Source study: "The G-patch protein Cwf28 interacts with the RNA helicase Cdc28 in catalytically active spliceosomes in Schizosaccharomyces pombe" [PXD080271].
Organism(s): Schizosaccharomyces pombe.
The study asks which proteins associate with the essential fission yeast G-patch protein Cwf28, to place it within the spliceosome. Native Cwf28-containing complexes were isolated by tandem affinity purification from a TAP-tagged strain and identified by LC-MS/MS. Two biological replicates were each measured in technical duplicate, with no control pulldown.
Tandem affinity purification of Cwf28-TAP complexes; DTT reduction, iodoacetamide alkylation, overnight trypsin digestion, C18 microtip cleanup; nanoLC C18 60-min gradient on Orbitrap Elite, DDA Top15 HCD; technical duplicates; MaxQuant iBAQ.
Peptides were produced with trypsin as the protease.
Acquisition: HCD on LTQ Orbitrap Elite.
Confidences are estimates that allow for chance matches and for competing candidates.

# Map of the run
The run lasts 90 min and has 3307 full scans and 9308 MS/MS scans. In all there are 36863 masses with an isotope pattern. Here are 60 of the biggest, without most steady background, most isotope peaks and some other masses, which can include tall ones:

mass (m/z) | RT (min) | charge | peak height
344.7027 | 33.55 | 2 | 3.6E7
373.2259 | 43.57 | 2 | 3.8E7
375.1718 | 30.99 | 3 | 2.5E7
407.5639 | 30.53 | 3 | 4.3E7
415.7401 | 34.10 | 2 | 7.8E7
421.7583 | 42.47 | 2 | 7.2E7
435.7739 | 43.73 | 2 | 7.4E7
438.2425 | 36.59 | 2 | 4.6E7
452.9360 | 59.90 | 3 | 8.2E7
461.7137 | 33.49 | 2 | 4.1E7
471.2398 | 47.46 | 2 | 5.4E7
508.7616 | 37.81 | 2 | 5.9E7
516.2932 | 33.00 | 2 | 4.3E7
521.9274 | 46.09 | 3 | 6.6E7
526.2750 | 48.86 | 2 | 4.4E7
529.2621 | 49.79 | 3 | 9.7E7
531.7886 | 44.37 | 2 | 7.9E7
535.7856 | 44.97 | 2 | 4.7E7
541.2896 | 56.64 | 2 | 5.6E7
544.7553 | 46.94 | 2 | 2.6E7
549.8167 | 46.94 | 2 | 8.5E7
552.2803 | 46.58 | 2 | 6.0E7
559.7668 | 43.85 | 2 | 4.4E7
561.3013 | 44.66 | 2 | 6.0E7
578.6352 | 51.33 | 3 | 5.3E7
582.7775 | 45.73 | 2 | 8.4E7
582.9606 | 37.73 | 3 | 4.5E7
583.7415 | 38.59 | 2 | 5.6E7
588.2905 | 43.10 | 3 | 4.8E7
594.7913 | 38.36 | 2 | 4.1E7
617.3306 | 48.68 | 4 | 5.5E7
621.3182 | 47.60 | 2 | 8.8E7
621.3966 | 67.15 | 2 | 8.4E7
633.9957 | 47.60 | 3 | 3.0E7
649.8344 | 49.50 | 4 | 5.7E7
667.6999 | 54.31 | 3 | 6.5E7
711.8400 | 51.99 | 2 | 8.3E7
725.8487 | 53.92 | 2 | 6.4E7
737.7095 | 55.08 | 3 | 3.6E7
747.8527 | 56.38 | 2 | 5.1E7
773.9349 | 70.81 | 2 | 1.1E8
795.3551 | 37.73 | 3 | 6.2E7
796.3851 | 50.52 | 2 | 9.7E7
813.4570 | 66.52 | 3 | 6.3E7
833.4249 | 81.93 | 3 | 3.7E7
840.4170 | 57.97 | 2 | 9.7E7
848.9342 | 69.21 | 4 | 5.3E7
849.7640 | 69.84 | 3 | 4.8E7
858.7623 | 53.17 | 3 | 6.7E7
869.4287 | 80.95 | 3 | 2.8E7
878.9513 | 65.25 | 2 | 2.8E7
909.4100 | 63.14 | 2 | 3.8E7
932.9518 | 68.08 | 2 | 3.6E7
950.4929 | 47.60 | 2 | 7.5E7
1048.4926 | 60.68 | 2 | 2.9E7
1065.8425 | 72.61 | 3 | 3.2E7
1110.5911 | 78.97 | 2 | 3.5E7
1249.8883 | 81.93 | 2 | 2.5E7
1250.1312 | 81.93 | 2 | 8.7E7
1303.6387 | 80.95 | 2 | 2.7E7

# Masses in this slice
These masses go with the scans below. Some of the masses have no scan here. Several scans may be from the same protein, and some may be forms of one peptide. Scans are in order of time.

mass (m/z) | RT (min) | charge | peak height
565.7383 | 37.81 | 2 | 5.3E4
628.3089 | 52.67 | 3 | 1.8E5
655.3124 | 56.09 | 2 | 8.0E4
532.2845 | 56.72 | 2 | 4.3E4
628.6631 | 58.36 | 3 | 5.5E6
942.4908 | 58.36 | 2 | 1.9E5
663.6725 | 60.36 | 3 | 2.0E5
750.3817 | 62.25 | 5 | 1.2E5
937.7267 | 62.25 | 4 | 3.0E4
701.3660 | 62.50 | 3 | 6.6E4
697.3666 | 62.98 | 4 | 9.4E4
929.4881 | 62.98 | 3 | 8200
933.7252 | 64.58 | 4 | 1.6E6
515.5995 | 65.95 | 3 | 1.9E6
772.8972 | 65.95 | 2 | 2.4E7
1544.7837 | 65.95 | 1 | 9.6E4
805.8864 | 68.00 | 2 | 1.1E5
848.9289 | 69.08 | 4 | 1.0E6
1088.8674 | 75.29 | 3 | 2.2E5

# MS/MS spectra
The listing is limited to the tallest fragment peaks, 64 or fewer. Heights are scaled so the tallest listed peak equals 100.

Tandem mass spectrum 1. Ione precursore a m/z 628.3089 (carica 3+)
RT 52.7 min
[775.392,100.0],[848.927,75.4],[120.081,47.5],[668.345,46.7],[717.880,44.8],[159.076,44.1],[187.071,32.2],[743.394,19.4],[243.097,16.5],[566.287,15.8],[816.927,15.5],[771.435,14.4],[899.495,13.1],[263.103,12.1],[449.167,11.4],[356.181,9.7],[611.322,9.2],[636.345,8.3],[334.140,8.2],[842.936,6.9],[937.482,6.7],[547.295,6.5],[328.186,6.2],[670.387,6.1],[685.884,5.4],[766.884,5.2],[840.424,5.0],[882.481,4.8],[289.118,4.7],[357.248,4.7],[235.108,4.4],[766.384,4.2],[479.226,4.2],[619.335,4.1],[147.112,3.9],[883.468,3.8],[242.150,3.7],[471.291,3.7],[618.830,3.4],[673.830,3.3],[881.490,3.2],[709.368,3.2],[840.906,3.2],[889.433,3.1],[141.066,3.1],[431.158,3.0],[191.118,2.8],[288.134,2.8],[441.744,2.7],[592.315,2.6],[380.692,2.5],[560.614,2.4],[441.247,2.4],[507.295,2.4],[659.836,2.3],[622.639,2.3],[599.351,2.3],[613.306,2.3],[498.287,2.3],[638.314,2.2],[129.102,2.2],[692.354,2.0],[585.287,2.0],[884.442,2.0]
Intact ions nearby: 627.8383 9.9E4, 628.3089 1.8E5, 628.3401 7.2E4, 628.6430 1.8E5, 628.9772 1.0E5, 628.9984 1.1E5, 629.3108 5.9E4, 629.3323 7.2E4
Interpretation: DAFDVNQRPTFLGM(ox)GAK
How sure: very high, 99%
Next best: n/a
From: Pre-mRNA-splicing factor cwf28 (cwf28, O43031)
Fragment ions: imm(F) 120.08 | y1-18 129.10 | y1 147.11 | a2 159.08 | b2 187.07 | int. FD-28 235.11 | int. FD 263.10 | b3 334.14 | b4-18 431.16 | b4 449.17 | y5 479.23 | y10^2+ 547.30 | y15^3+ 566.29 | y6 592.32 | y11^2+ 611.32 | precursor-17^3+ 622.64 | y12-64^2+ 636.35 | y12-17^2+ 659.84 | y12^2+ 668.35 | y13-64^2+ 685.88 | y13-17^2+ 709.37 | y13^2+ 717.88 | y14-64^2+ 743.39 | y14-18^2+ 766.38 | y14-17^2+ 766.88 | y14^2+ 775.39 | y15-64^2+ 816.93 | y8 840.42 | y15^2+ 848.93 | y16^2+ 884.44 | y9 937.48

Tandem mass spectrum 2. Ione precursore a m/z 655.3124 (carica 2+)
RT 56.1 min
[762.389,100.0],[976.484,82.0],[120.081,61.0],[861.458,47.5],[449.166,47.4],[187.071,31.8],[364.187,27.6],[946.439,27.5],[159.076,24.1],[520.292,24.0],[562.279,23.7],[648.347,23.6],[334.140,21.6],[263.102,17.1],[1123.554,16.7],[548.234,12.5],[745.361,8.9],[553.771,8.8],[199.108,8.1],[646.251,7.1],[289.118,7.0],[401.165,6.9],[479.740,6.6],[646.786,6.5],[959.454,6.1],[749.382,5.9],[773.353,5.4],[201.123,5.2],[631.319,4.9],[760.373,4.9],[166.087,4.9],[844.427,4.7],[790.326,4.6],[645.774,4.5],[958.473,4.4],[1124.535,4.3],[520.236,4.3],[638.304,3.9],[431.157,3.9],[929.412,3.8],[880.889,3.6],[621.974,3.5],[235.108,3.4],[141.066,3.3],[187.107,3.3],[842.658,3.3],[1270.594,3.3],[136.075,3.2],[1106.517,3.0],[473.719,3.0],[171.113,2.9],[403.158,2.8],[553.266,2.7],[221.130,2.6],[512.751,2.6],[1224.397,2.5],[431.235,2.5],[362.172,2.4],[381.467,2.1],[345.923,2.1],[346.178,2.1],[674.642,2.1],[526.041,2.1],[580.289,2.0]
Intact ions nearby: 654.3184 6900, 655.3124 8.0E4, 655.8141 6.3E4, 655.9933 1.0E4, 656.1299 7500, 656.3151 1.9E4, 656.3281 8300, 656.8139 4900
Against scan 1, the neutral mass is about 573.29 Da lighter. Recurring here: scan 1's b2, b3 and b4. Shifted by that mass, divided by the ion's charge: scan 1's y9 to 364.19 (y3 here), y13^2+ to 431.24 (y7^2+ here), y15^2+ to 562.28 (y9^2+ here).
Interpretation: DAFDVNQRPTF
How sure: very high, 99%
Next best: n/a
From: Pre-mRNA-splicing factor cwf28 (cwf28, O43031)
Fragment ions: imm(F) 120.08 | a2 159.08 | y1 166.09 | int. PT-28 171.11 | b2 187.07 | int. PT 199.11 | int. FD-28 235.11 | int. FD 263.10 | b3 334.14 | y3-18 346.18 | int. FDV 362.17 | y3 364.19 | b4-18 431.16 | y7^2+ 431.24 | b4 449.17 | b8^2+ 473.72 | y8-18^2+ 479.74 | y4 520.29 | b5 548.23 | y9-17^2+ 553.77 | y9^2+ 562.28 | y5-17 631.32 | y5 648.35 | y6-17 745.36 | y6 762.39 | y7-17 844.43 | y7 861.46 | b8-17 929.41 | b8 946.44 | y8-18 958.47 | y8-17 959.45 | y8 976.48 | y9-17 1106.52 | y9 1123.55

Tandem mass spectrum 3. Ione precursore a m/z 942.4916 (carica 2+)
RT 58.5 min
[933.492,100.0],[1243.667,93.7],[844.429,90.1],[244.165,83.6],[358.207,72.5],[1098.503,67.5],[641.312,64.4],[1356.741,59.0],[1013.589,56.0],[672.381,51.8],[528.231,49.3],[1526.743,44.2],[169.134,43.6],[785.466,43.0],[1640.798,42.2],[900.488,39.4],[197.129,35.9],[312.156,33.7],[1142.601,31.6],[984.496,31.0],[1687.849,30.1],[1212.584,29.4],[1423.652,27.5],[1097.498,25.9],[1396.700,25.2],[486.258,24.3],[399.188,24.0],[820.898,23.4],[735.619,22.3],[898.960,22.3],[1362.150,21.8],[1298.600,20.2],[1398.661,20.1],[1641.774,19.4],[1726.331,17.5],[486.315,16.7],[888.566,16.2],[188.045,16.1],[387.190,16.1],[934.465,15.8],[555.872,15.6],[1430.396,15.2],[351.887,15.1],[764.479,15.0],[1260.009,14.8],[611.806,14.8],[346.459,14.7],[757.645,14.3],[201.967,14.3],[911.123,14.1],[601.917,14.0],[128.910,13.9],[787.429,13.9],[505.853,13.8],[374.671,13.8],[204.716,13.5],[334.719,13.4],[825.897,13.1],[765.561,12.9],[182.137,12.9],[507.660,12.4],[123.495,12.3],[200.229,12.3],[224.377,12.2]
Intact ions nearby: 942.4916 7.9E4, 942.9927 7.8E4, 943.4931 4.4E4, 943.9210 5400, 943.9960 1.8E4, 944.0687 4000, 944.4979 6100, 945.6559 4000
Interpretation: PVDSELTELDIWKNPK
How sure: very high, 99%
Next best: n/a
From: Pre-mRNA-splicing factor cwf28 (cwf28, O43031)
Fragment ions: a2 169.13 | b2 197.13 | y2 244.17 | b3 312.16 | y3 358.21 | b4 399.19 | b5 528.23 | b6 641.31 | y5 672.38 | y6 785.47 | b14^2+ 820.90 | y14^2+ 844.43 | y7 900.49 | precursor-18^2+ 933.49 | b9 984.50 | y8 1013.59 | y9 1142.60 | b11 1212.58 | y10 1243.67 | y11 1356.74 | b12 1398.66 | b14 1640.80 | y14 1687.85

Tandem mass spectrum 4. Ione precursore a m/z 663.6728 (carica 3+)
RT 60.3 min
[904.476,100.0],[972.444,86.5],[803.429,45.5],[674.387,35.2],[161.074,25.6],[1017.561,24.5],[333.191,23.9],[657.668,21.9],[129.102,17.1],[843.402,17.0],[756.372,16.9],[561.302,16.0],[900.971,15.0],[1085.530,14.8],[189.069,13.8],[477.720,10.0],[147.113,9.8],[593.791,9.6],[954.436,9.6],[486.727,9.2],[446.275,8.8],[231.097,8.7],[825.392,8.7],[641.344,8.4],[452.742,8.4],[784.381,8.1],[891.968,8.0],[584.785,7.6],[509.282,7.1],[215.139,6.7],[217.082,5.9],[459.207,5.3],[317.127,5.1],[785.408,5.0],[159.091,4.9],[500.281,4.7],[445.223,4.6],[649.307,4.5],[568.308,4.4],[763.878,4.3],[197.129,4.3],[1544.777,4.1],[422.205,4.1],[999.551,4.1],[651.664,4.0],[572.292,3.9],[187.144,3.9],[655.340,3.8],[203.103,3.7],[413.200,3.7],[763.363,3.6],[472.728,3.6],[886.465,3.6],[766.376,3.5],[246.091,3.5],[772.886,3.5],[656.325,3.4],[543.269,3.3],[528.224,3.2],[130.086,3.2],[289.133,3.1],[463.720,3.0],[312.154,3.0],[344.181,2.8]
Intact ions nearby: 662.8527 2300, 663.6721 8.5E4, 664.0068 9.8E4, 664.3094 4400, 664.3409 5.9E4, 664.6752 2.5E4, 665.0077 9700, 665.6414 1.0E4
Interpretation: GMGAKPVDSELTELDIWK
How sure: very high, 99%
Next best: n/a
From: Pre-mRNA-splicing factor cwf28 (cwf28, O43031)
Fragment ions: y1-18 129.10 | y1-17 130.09 | y1 147.11 | imm(W) 159.09 | a2 161.07 | int. LT-28 187.14 | b2 189.07 | int. PV 197.13 | int. TE-28 203.10 | int. LT 215.14 | int. SE 217.08 | int. TE 231.10 | b3 246.09 | a4 289.13 | int. PVD 312.15 | b4 317.13 | y2 333.19 | int. ELT 344.18 | b9-18^2+ 413.20 | b9^2+ 422.21 | b5 445.22 | y3 446.28 | y7^2+ 452.74 | int. TELD 459.21 | b10-18^2+ 477.72 | b10^2+ 486.73 | y8-18^2+ 500.28 | y8^2+ 509.28 | b11^2+ 543.27 | y4 561.30 | b12-18^2+ 584.79 | b12^2+ 593.79 | b7 641.34 | b13-18^2+ 649.31 | precursor-18^3+ 657.67 | y5 674.39 | b8 756.37 | b15-18^2+ 763.36 | y6 803.43 | b9-18 825.39 | b9 843.40 | y7-18 886.47 | y16-18^2+ 891.97 | y16^2+ 900.97 | y7 904.48 | b10-18 954.44 | b10 972.44 | y8-18 999.55 | y8 1017.56 | b11 1085.53 | y13 1544.78

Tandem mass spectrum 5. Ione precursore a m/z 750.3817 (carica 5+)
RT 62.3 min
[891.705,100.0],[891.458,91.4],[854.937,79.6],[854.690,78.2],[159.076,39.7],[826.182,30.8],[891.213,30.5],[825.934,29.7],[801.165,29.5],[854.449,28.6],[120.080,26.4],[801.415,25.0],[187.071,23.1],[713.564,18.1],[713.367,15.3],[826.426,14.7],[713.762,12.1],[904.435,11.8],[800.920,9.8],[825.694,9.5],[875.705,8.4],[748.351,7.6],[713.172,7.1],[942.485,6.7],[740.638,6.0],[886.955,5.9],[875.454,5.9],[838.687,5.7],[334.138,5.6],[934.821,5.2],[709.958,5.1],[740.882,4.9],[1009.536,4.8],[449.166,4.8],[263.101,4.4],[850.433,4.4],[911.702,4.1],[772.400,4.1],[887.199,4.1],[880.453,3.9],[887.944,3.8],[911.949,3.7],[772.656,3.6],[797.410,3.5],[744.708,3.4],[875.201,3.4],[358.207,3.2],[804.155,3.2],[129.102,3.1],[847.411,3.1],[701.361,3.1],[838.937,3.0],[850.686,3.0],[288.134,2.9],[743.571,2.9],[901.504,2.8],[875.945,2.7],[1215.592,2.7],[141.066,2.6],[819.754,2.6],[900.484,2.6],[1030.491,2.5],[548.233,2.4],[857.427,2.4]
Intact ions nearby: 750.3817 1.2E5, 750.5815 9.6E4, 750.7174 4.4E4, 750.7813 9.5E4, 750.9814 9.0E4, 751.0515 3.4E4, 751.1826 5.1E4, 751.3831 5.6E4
Relative to scan 1, the neutral mass is about 1864.97 Da heavier. Shared peaks include scan 1's b2, b3 and b4.
Interpretation: DAFDVNQRPTFLGM(ox)GAKPVDSELTELDIWKNPK
How sure: high, 90%
Next best: n/a
From: Pre-mRNA-splicing factor cwf28 (cwf28, O43031)
Fragment ions: imm(F) 120.08 | y1-18 129.10 | a2 159.08 | b2 187.07 | b3 334.14 | y3 358.21 | b4 449.17 | b5 548.23 | y22^3+ 819.75 | y7 900.48 | y25^3+ 934.82 | y16^2+ 942.49

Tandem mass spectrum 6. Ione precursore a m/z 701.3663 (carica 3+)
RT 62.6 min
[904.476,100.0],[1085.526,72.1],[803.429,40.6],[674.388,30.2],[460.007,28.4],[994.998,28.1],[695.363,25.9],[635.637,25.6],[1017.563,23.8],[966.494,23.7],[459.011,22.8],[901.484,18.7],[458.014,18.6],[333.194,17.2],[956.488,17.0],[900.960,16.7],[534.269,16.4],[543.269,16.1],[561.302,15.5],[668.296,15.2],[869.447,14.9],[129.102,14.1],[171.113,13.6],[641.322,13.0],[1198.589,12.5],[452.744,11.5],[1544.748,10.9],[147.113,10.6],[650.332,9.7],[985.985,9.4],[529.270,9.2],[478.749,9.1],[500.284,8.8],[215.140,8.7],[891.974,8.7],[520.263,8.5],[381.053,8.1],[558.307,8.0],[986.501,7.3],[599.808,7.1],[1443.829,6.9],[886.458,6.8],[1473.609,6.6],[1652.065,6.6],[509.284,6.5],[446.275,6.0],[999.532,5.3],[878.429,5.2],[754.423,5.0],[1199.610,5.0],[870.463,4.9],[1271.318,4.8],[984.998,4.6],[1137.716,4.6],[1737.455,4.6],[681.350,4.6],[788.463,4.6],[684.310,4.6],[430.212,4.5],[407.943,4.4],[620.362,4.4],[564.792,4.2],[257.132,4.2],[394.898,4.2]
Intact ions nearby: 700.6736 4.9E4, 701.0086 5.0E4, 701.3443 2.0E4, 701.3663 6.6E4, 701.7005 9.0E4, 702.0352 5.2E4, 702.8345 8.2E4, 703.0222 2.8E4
Against scan 4, the neutral mass is about 113.08 Da heavier. Recurring here: scan 4's y4, y5, y6, y7, y7^2+, y8, y8^2+ and y16^2+. Shifted by that mass: scan 4's b4 to 430.21 (b5 here), b5 to 558.31 (b6 here), b7 to 754.42 (b8 here), b8 to 869.45 (b9 here), b9 to 956.49 (b10 here).
Interpretation: LGMGAKPVDSELTELDIWK
How sure: very high, 99%
Next best: n/a
From: Pre-mRNA-splicing factor cwf28 (cwf28, O43031)
Fragment ions: y1-18 129.10 | y1 147.11 | b2 171.11 | int. LT 215.14 | y2 333.19 | b5 430.21 | y3 446.28 | y7^2+ 452.74 | b10^2+ 478.75 | y8-18^2+ 500.28 | y8^2+ 509.28 | b11-18^2+ 534.27 | b11^2+ 543.27 | b6 558.31 | y4 561.30 | y9-18^2+ 564.79 | b12^2+ 599.81 | b13-18^2+ 641.32 | b13^2+ 650.33 | y5 674.39 | precursor-18^3+ 695.36 | b8 754.42 | y6 803.43 | b9 869.45 | y7-18 886.46 | y16-18^2+ 891.97 | y16^2+ 900.96 | y7 904.48 | b10 956.49 | y17^2+ 966.49 | y18-18^2+ 985.99 | y18-17^2+ 986.50 | y18^2+ 995.00 | y8 1017.56 | b11 1085.53

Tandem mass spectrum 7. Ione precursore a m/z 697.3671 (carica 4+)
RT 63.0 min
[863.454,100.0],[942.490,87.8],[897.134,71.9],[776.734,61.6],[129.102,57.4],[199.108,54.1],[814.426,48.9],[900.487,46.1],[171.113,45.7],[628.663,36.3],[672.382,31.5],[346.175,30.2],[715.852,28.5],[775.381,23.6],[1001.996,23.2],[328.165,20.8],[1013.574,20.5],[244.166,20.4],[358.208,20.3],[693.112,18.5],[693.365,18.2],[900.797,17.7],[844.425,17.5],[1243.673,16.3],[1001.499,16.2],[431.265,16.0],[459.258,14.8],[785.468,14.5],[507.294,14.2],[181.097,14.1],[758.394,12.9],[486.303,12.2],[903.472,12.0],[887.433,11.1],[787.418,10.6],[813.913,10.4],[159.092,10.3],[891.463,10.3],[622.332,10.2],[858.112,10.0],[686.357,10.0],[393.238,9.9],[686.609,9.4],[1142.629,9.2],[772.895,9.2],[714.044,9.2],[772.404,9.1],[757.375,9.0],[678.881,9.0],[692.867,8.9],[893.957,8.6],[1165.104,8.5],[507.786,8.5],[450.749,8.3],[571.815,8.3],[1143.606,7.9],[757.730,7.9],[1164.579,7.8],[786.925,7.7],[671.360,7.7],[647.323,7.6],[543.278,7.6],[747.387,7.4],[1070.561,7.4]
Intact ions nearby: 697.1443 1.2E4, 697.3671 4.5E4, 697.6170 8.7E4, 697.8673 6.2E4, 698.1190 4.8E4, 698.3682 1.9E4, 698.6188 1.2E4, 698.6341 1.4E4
Relative to scan 3, this peptide measures about 902.47 Da heavier. Shared peaks include scan 3's y2, y3, y5, y6, y7, y8, y10 and y14^2+.
Interpretation: PTFLGMGAKPVDSELTELDIWKNPK
How sure: very high, 99%
Next best: n/a
From: Pre-mRNA-splicing factor cwf28 (cwf28, O43031)
Fragment ions: y1-18 129.10 | imm(W) 159.09 | a2 171.11 | b2-18 181.10 | b2 199.11 | y2 244.17 | b3-18 328.17 | b3 346.18 | y3 358.21 | y6^2+ 393.24 | a4 431.27 | y7^2+ 450.75 | b4 459.26 | y4 486.30 | y8^2+ 507.29 | y9^2+ 571.82 | y10^2+ 622.33 | y16^3+ 628.66 | b6 647.32 | y17^3+ 671.36 | y5 672.38 | y11^2+ 678.88 | precursor-18^4+ 692.87 | precursor-17^4+ 693.11 | precursor-17^4+ iso1 693.37 | y19^3+ 714.04 | b14^2+ 715.85 | a8 747.39 | b8-18 757.38 | y20^3+ 757.73 | b15^2+ 772.40 | b8 775.38 | y21^3+ 776.73 | y6 785.47 | y13^2+ 786.93 | b16-18^2+ 813.91 | y22^3+ 814.43 | y14^2+ 844.43 | y23^3+ 863.45 | b17^2+ 887.43 | y15^2+ 893.96 | y24^3+ 897.13 | y7 900.49 | b9 903.47 | y16^2+ 942.49 | b19^2+ 1001.50 | b19^2+ iso1 1002.00 | y8 1013.57 | y19^2+ 1070.56 | y9 1142.63 | y21^2+ 1164.58 | y10 1243.67

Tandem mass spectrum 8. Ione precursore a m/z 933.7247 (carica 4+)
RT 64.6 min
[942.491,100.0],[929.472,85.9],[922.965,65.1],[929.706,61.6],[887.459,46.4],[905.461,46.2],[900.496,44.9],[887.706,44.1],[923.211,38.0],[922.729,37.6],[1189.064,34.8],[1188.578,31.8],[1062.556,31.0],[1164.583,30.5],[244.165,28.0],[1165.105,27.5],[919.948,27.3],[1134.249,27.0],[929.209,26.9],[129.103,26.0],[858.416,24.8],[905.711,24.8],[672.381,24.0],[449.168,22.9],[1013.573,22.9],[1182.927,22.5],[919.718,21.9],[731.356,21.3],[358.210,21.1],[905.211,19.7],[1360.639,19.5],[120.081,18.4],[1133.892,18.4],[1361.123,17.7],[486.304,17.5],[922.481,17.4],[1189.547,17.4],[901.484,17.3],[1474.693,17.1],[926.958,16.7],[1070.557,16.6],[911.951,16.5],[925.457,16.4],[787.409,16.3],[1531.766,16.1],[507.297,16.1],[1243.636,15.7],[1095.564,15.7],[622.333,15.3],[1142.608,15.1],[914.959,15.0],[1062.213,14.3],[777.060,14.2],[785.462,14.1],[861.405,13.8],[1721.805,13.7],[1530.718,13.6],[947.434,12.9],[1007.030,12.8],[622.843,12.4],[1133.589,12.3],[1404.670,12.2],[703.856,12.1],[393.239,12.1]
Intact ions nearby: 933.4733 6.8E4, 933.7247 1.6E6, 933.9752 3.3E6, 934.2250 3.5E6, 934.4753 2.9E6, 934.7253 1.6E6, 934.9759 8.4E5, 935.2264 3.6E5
Compared with scan 5, the neutral mass is about 16.00 Da lighter. The peaks in common include scan 5's b4, y3, y7 and y16^2+. Shifted by that mass, divided by the ion's charge: scan 5's y25^3+ to 929.47.
Interpretation: DAFDVNQRPTFLGMGAKPVDSELTELDIWKNPK
How sure: very high, 99%
Next best: n/a
From: Pre-mRNA-splicing factor cwf28 (cwf28, O43031)
Fragment ions: imm(F) 120.08 | y1-18 129.10 | y2 244.17 | y3 358.21 | y6^2+ 393.24 | b4 449.17 | y4 486.30 | y8^2+ 507.30 | y10^2+ 622.33 | y5 672.38 | b13^2+ 731.36 | y6 785.46 | y7 900.50 | precursor-18^4+ 929.21 | y25^3+ 929.47 | y16^2+ 942.49 | y8 1013.57 | y28^3+ 1062.21 | y28^3+ iso1 1062.56 | y19^2+ 1070.56 | y30^3+ 1133.59 | y9 1142.61 | y21^2+ 1164.58 | b22^2+ 1188.58 | b12 1404.67

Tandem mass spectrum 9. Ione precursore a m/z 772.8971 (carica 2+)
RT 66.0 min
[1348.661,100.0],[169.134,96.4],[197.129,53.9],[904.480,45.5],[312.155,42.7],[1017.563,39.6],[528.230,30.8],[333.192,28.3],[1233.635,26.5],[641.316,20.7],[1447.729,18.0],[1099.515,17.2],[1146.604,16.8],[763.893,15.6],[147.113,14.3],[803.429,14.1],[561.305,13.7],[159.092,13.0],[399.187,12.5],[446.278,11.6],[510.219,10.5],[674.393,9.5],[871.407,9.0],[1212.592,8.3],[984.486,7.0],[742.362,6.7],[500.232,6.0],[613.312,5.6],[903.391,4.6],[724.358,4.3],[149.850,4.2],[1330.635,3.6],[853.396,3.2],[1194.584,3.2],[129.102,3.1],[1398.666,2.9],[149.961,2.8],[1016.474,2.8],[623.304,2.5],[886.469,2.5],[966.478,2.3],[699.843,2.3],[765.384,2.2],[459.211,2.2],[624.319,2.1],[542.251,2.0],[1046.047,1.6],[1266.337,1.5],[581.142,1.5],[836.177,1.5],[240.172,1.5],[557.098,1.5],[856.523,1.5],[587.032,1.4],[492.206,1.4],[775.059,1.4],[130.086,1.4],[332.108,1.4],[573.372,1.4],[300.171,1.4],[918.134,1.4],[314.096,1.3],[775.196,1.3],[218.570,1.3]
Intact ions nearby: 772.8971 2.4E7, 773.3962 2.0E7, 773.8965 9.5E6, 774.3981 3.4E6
Against scan 3, the neutral mass is about 339.19 Da lighter. Recurring here: scan 3's b2, b3, b4, b5, b6, b9, b11 and b12. Shifted by that mass: scan 3's y5 to 333.19 (y2 here), y6 to 446.28 (y3 here), y7 to 561.31 (y4 here), y8 to 674.39 (y5 here), y9 to 803.43 (y6 here).
Interpretation: PVDSELTELDIWK
How sure: very high, 99%
Next best: n/a
From: Pre-mRNA-splicing factor cwf28 (cwf28, O43031)
Fragment ions: y1-18 129.10 | y1-17 130.09 | y1 147.11 | imm(W) 159.09 | a2 169.13 | b2 197.13 | int. IW 300.17 | b3 312.16 | int. DSE-18 314.10 | int. DSE 332.11 | y2 333.19 | b4 399.19 | y3 446.28 | int. TELD 459.21 | a5 500.23 | b5-18 510.22 | b5 528.23 | y4 561.31 | b6-18 623.30 | b6 641.32 | y5 674.39 | b7 742.36 | precursor-18^2+ 763.89 | y6 803.43 | b8-18 853.40 | b8 871.41 | y7-18 886.47 | y7 904.48 | b9-18 966.48 | b9 984.49 | y8 1017.56 | b10 1099.52 | y9 1146.60 | b11-18 1194.58 | b11 1212.59 | y10 1233.64 | y11 1348.66 | b12 1398.67 | y12 1447.73

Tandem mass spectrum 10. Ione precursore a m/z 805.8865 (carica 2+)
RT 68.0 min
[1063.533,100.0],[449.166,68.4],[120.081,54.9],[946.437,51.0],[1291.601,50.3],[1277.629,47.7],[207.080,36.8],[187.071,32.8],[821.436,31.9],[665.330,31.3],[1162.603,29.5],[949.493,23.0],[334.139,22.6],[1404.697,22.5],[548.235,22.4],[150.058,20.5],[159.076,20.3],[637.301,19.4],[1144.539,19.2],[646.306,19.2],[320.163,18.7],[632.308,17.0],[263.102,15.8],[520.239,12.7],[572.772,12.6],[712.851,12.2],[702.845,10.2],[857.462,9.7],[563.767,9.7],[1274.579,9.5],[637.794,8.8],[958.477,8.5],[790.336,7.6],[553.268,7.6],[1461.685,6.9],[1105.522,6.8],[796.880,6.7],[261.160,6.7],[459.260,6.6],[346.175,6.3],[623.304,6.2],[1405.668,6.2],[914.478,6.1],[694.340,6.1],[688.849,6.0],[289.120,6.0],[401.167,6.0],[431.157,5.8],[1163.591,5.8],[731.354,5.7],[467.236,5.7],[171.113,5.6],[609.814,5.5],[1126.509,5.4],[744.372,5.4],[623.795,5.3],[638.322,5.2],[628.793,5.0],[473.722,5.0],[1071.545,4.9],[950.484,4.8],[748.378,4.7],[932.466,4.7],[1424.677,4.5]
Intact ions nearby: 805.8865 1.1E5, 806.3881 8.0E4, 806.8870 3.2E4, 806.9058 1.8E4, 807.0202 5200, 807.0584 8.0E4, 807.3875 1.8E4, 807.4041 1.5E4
Compared with scan 2, this peptide measures about 301.15 Da heavier. Shared peaks include scan 2's b2, b3, b4, b5, b8 and b8^2+. Moved by the same mass: scan 2's y1 to 467.24 (y4 here), y3 to 665.33 (y6 here), y4 to 821.44 (y7 here), y5 to 949.49 (y8 here), y6 to 1063.53 (y9 here).
Interpretation: DAFDVNQRPTFLGM
How sure: very high, 99%
Next best: n/a
From: Pre-mRNA-splicing factor cwf28 (cwf28, O43031)
Fragment ions: imm(F) 120.08 | y1 150.06 | a2 159.08 | int. LG 171.11 | b2 187.07 | y2 207.08 | int. FL 261.16 | int. FD 263.10 | y3 320.16 | b3 334.14 | int. PTF 346.18 | b4-18 431.16 | b4 449.17 | int. PTFL 459.26 | y4 467.24 | b8^2+ 473.72 | a5 520.24 | b5 548.24 | b10-18^2+ 563.77 | b10^2+ 572.77 | b11-18^2+ 637.30 | b11-17^2+ 637.79 | b11^2+ 646.31 | y6 665.33 | b12-17^2+ 694.34 | b12^2+ 702.85 | y12^2+ 712.85 | b13^2+ 731.35 | y13^2+ 748.38 | b7 790.34 | precursor-18^2+ 796.88 | y7 821.44 | y8-17 932.47 | b8 946.44 | y8 949.49 | y9 1063.53 | b10 1144.54 | y10 1162.60 | b11-17 1274.58 | y11 1277.63 | b11 1291.60 | b12 1404.70

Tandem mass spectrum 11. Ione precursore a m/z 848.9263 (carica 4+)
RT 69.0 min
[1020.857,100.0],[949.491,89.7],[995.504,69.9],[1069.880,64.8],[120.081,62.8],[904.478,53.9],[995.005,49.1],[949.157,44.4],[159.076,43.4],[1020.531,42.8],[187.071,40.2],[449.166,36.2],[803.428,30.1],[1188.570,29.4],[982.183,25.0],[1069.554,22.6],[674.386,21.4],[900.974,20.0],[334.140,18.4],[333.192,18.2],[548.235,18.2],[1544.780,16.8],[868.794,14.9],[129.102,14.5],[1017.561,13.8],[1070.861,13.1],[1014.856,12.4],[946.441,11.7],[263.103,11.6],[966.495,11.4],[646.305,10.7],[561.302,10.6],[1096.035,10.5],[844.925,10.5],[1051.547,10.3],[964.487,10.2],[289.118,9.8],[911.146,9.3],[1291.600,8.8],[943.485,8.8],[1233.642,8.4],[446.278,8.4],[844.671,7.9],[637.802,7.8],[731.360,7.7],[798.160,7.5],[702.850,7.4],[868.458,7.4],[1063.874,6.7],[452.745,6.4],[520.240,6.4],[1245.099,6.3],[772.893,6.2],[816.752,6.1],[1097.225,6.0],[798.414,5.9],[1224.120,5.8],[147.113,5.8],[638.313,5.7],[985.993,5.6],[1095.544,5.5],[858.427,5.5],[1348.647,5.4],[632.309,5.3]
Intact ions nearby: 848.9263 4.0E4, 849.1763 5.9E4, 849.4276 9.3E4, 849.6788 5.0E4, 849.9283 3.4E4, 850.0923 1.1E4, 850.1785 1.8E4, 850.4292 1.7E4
Relative to scan 8, the neutral mass is about 339.19 Da lighter. The peaks in common include that scan's b4, b13^2+ and b22^2+. Shifted by that mass: that scan's y4 to 147.11 (y1 here), y5 to 333.19 (y2 here), y6 to 446.28 (y3 here), y7 to 561.30 (y4 here), y8 to 674.39 (y5 here).
Interpretation: DAFDVNQRPTFLGMGAKPVDSELTELDIWK
How sure: very high, 99%
Next best: n/a
From: Pre-mRNA-splicing factor cwf28 (cwf28, O43031)
Fragment ions: imm(F) 120.08 | y1-18 129.10 | y1 147.11 | a2 159.08 | b2 187.07 | int. FD 263.10 | y2 333.19 | b3 334.14 | y3 446.28 | b4 449.17 | y7^2+ 452.75 | a5 520.24 | b5 548.24 | y4 561.30 | b11^2+ 646.31 | y5 674.39 | b12^2+ 702.85 | b13^2+ 731.36 | y13^2+ 772.89 | y6 803.43 | precursor-17^4+ 844.67 | precursor-17^4+ iso1 844.93 | y23^3+ 868.46 | y23^3+ iso1 868.79 | y16^2+ 900.97 | y7 904.48 | y24^3+ 911.15 | b8 946.44 | y25^3+ 949.16 | y25^3+ iso1 949.49 | b18-18^2+ 964.49 | y17^2+ 966.50 | y26^3+ 982.18 | y18-18^2+ 985.99 | y18^2+ 995.01 | y18^2+ iso1 995.50 | y8 1017.56 | y27^3+ 1020.53 | y27^3+ iso1 1020.86 | y19^2+ 1051.55 | y28^3+ 1069.55 | y28^3+ iso1 1069.88 | b22^2+ 1188.57 | y22^2+ 1224.12 | y10 1233.64 | b23^2+ 1245.10 | b11 1291.60 | y13 1544.78

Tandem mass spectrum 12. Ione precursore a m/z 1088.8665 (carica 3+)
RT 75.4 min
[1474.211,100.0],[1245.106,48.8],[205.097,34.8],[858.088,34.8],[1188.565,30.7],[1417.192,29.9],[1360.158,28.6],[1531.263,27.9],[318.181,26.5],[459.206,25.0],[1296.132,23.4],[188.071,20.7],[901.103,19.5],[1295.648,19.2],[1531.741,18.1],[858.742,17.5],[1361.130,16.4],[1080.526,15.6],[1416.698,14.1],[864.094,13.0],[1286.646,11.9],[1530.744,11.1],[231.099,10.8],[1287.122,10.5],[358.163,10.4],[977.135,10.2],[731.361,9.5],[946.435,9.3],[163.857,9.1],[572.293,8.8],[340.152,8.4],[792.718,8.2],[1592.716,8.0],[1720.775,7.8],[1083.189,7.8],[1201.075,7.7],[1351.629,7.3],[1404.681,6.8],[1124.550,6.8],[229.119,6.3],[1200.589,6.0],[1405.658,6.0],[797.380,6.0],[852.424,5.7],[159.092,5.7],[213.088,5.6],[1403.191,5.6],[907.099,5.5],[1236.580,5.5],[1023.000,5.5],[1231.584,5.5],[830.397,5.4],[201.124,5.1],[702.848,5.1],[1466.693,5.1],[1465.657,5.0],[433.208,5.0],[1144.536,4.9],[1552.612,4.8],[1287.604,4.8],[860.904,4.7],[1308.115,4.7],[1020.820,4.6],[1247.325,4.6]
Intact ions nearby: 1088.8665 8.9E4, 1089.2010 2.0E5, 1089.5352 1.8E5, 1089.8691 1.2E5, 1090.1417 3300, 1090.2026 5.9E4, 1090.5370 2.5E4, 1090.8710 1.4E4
Compared with scan 11, the neutral mass is about 128.10 Da lighter. The peaks in common include scan 11's b8, b12^2+, b13^2+, b22^2+ and b23^2+. Moved by the same mass: that scan's y2 to 205.10 (y1 here), y3 to 318.18 (y2 here), y4 to 433.21 (y3 here), y13 to 1416.70 (y12 here).
Interpretation: DAFDVNQRPTFLGMGAKPVDSELTELDIW
How sure: very high, 99%
Next best: n/a
From: Pre-mRNA-splicing factor cwf28 (cwf28, O43031)
Fragment ions: imm(W) 159.09 | int. LD-28 201.12 | y1 205.10 | int. TE-18 213.09 | int. LD 229.12 | int. TE 231.10 | y2 318.18 | int. ELD-18 340.15 | int. ELD 358.16 | y3 433.21 | int. TELD 459.21 | b12^2+ 702.85 | b13^2+ 731.36 | b16^2+ 860.90 | b8 946.44 | b19^2+ 1023.00 | b20^2+ 1080.53 | precursor-17^3+ 1083.19 | b10 1144.54 | b22^2+ 1188.57 | b23-17^2+ 1236.58 | b23^2+ 1245.11 | b24-18^2+ 1286.65 | b24-17^2+ 1287.12 | b24^2+ 1295.65 | b25-17^2+ 1351.63 | b25^2+ 1360.16 | b12 1404.68 | y12 1416.70 | b27^2+ 1474.21 | b28^2+ 1530.74 | y27-17^2+ 1531.26

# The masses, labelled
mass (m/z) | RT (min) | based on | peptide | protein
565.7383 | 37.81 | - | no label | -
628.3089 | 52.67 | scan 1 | DAFDVNQRPTFLGM(ox)GAK | cwf28
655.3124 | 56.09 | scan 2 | DAFDVNQRPTF | cwf28
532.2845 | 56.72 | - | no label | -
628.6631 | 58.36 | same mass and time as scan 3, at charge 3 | PVDSELTELDIWKNPK | cwf28
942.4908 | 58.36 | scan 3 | PVDSELTELDIWKNPK | cwf28
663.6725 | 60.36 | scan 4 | GMGAKPVDSELTELDIWK | cwf28
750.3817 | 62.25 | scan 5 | DAFDVNQRPTFLGM(ox)GAKPVDSELTELDIWKNPK | cwf28
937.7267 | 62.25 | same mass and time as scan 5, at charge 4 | DAFDVNQRPTFLGM(ox)GAKPVDSELTELDIWKNPK | cwf28
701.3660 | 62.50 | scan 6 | LGMGAKPVDSELTELDIWK | cwf28
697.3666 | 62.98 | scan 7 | PTFLGMGAKPVDSELTELDIWKNPK | cwf28
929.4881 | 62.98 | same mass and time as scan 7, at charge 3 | PTFLGMGAKPVDSELTELDIWKNPK | cwf28
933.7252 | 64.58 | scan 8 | DAFDVNQRPTFLGMGAKPVDSELTELDIWKNPK | cwf28
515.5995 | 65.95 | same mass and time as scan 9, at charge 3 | PVDSELTELDIWK | cwf28
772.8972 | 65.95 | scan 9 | PVDSELTELDIWK | cwf28
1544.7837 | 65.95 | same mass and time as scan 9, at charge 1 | PVDSELTELDIWK | cwf28
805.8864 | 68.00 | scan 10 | DAFDVNQRPTFLGM | cwf28
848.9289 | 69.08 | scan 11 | DAFDVNQRPTFLGMGAKPVDSELTELDIWK | cwf28
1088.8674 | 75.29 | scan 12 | DAFDVNQRPTFLGMGAKPVDSELTELDIW | cwf28

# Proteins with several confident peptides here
- Scans 1, 2, 3, 4, 5, 6, 7, 8, 9, 10, 11 and 12: 11 peptides of Pre-mRNA-splicing factor cwf28 (cwf28, O43031). These scans cover residues 214-246 of its 381 residues.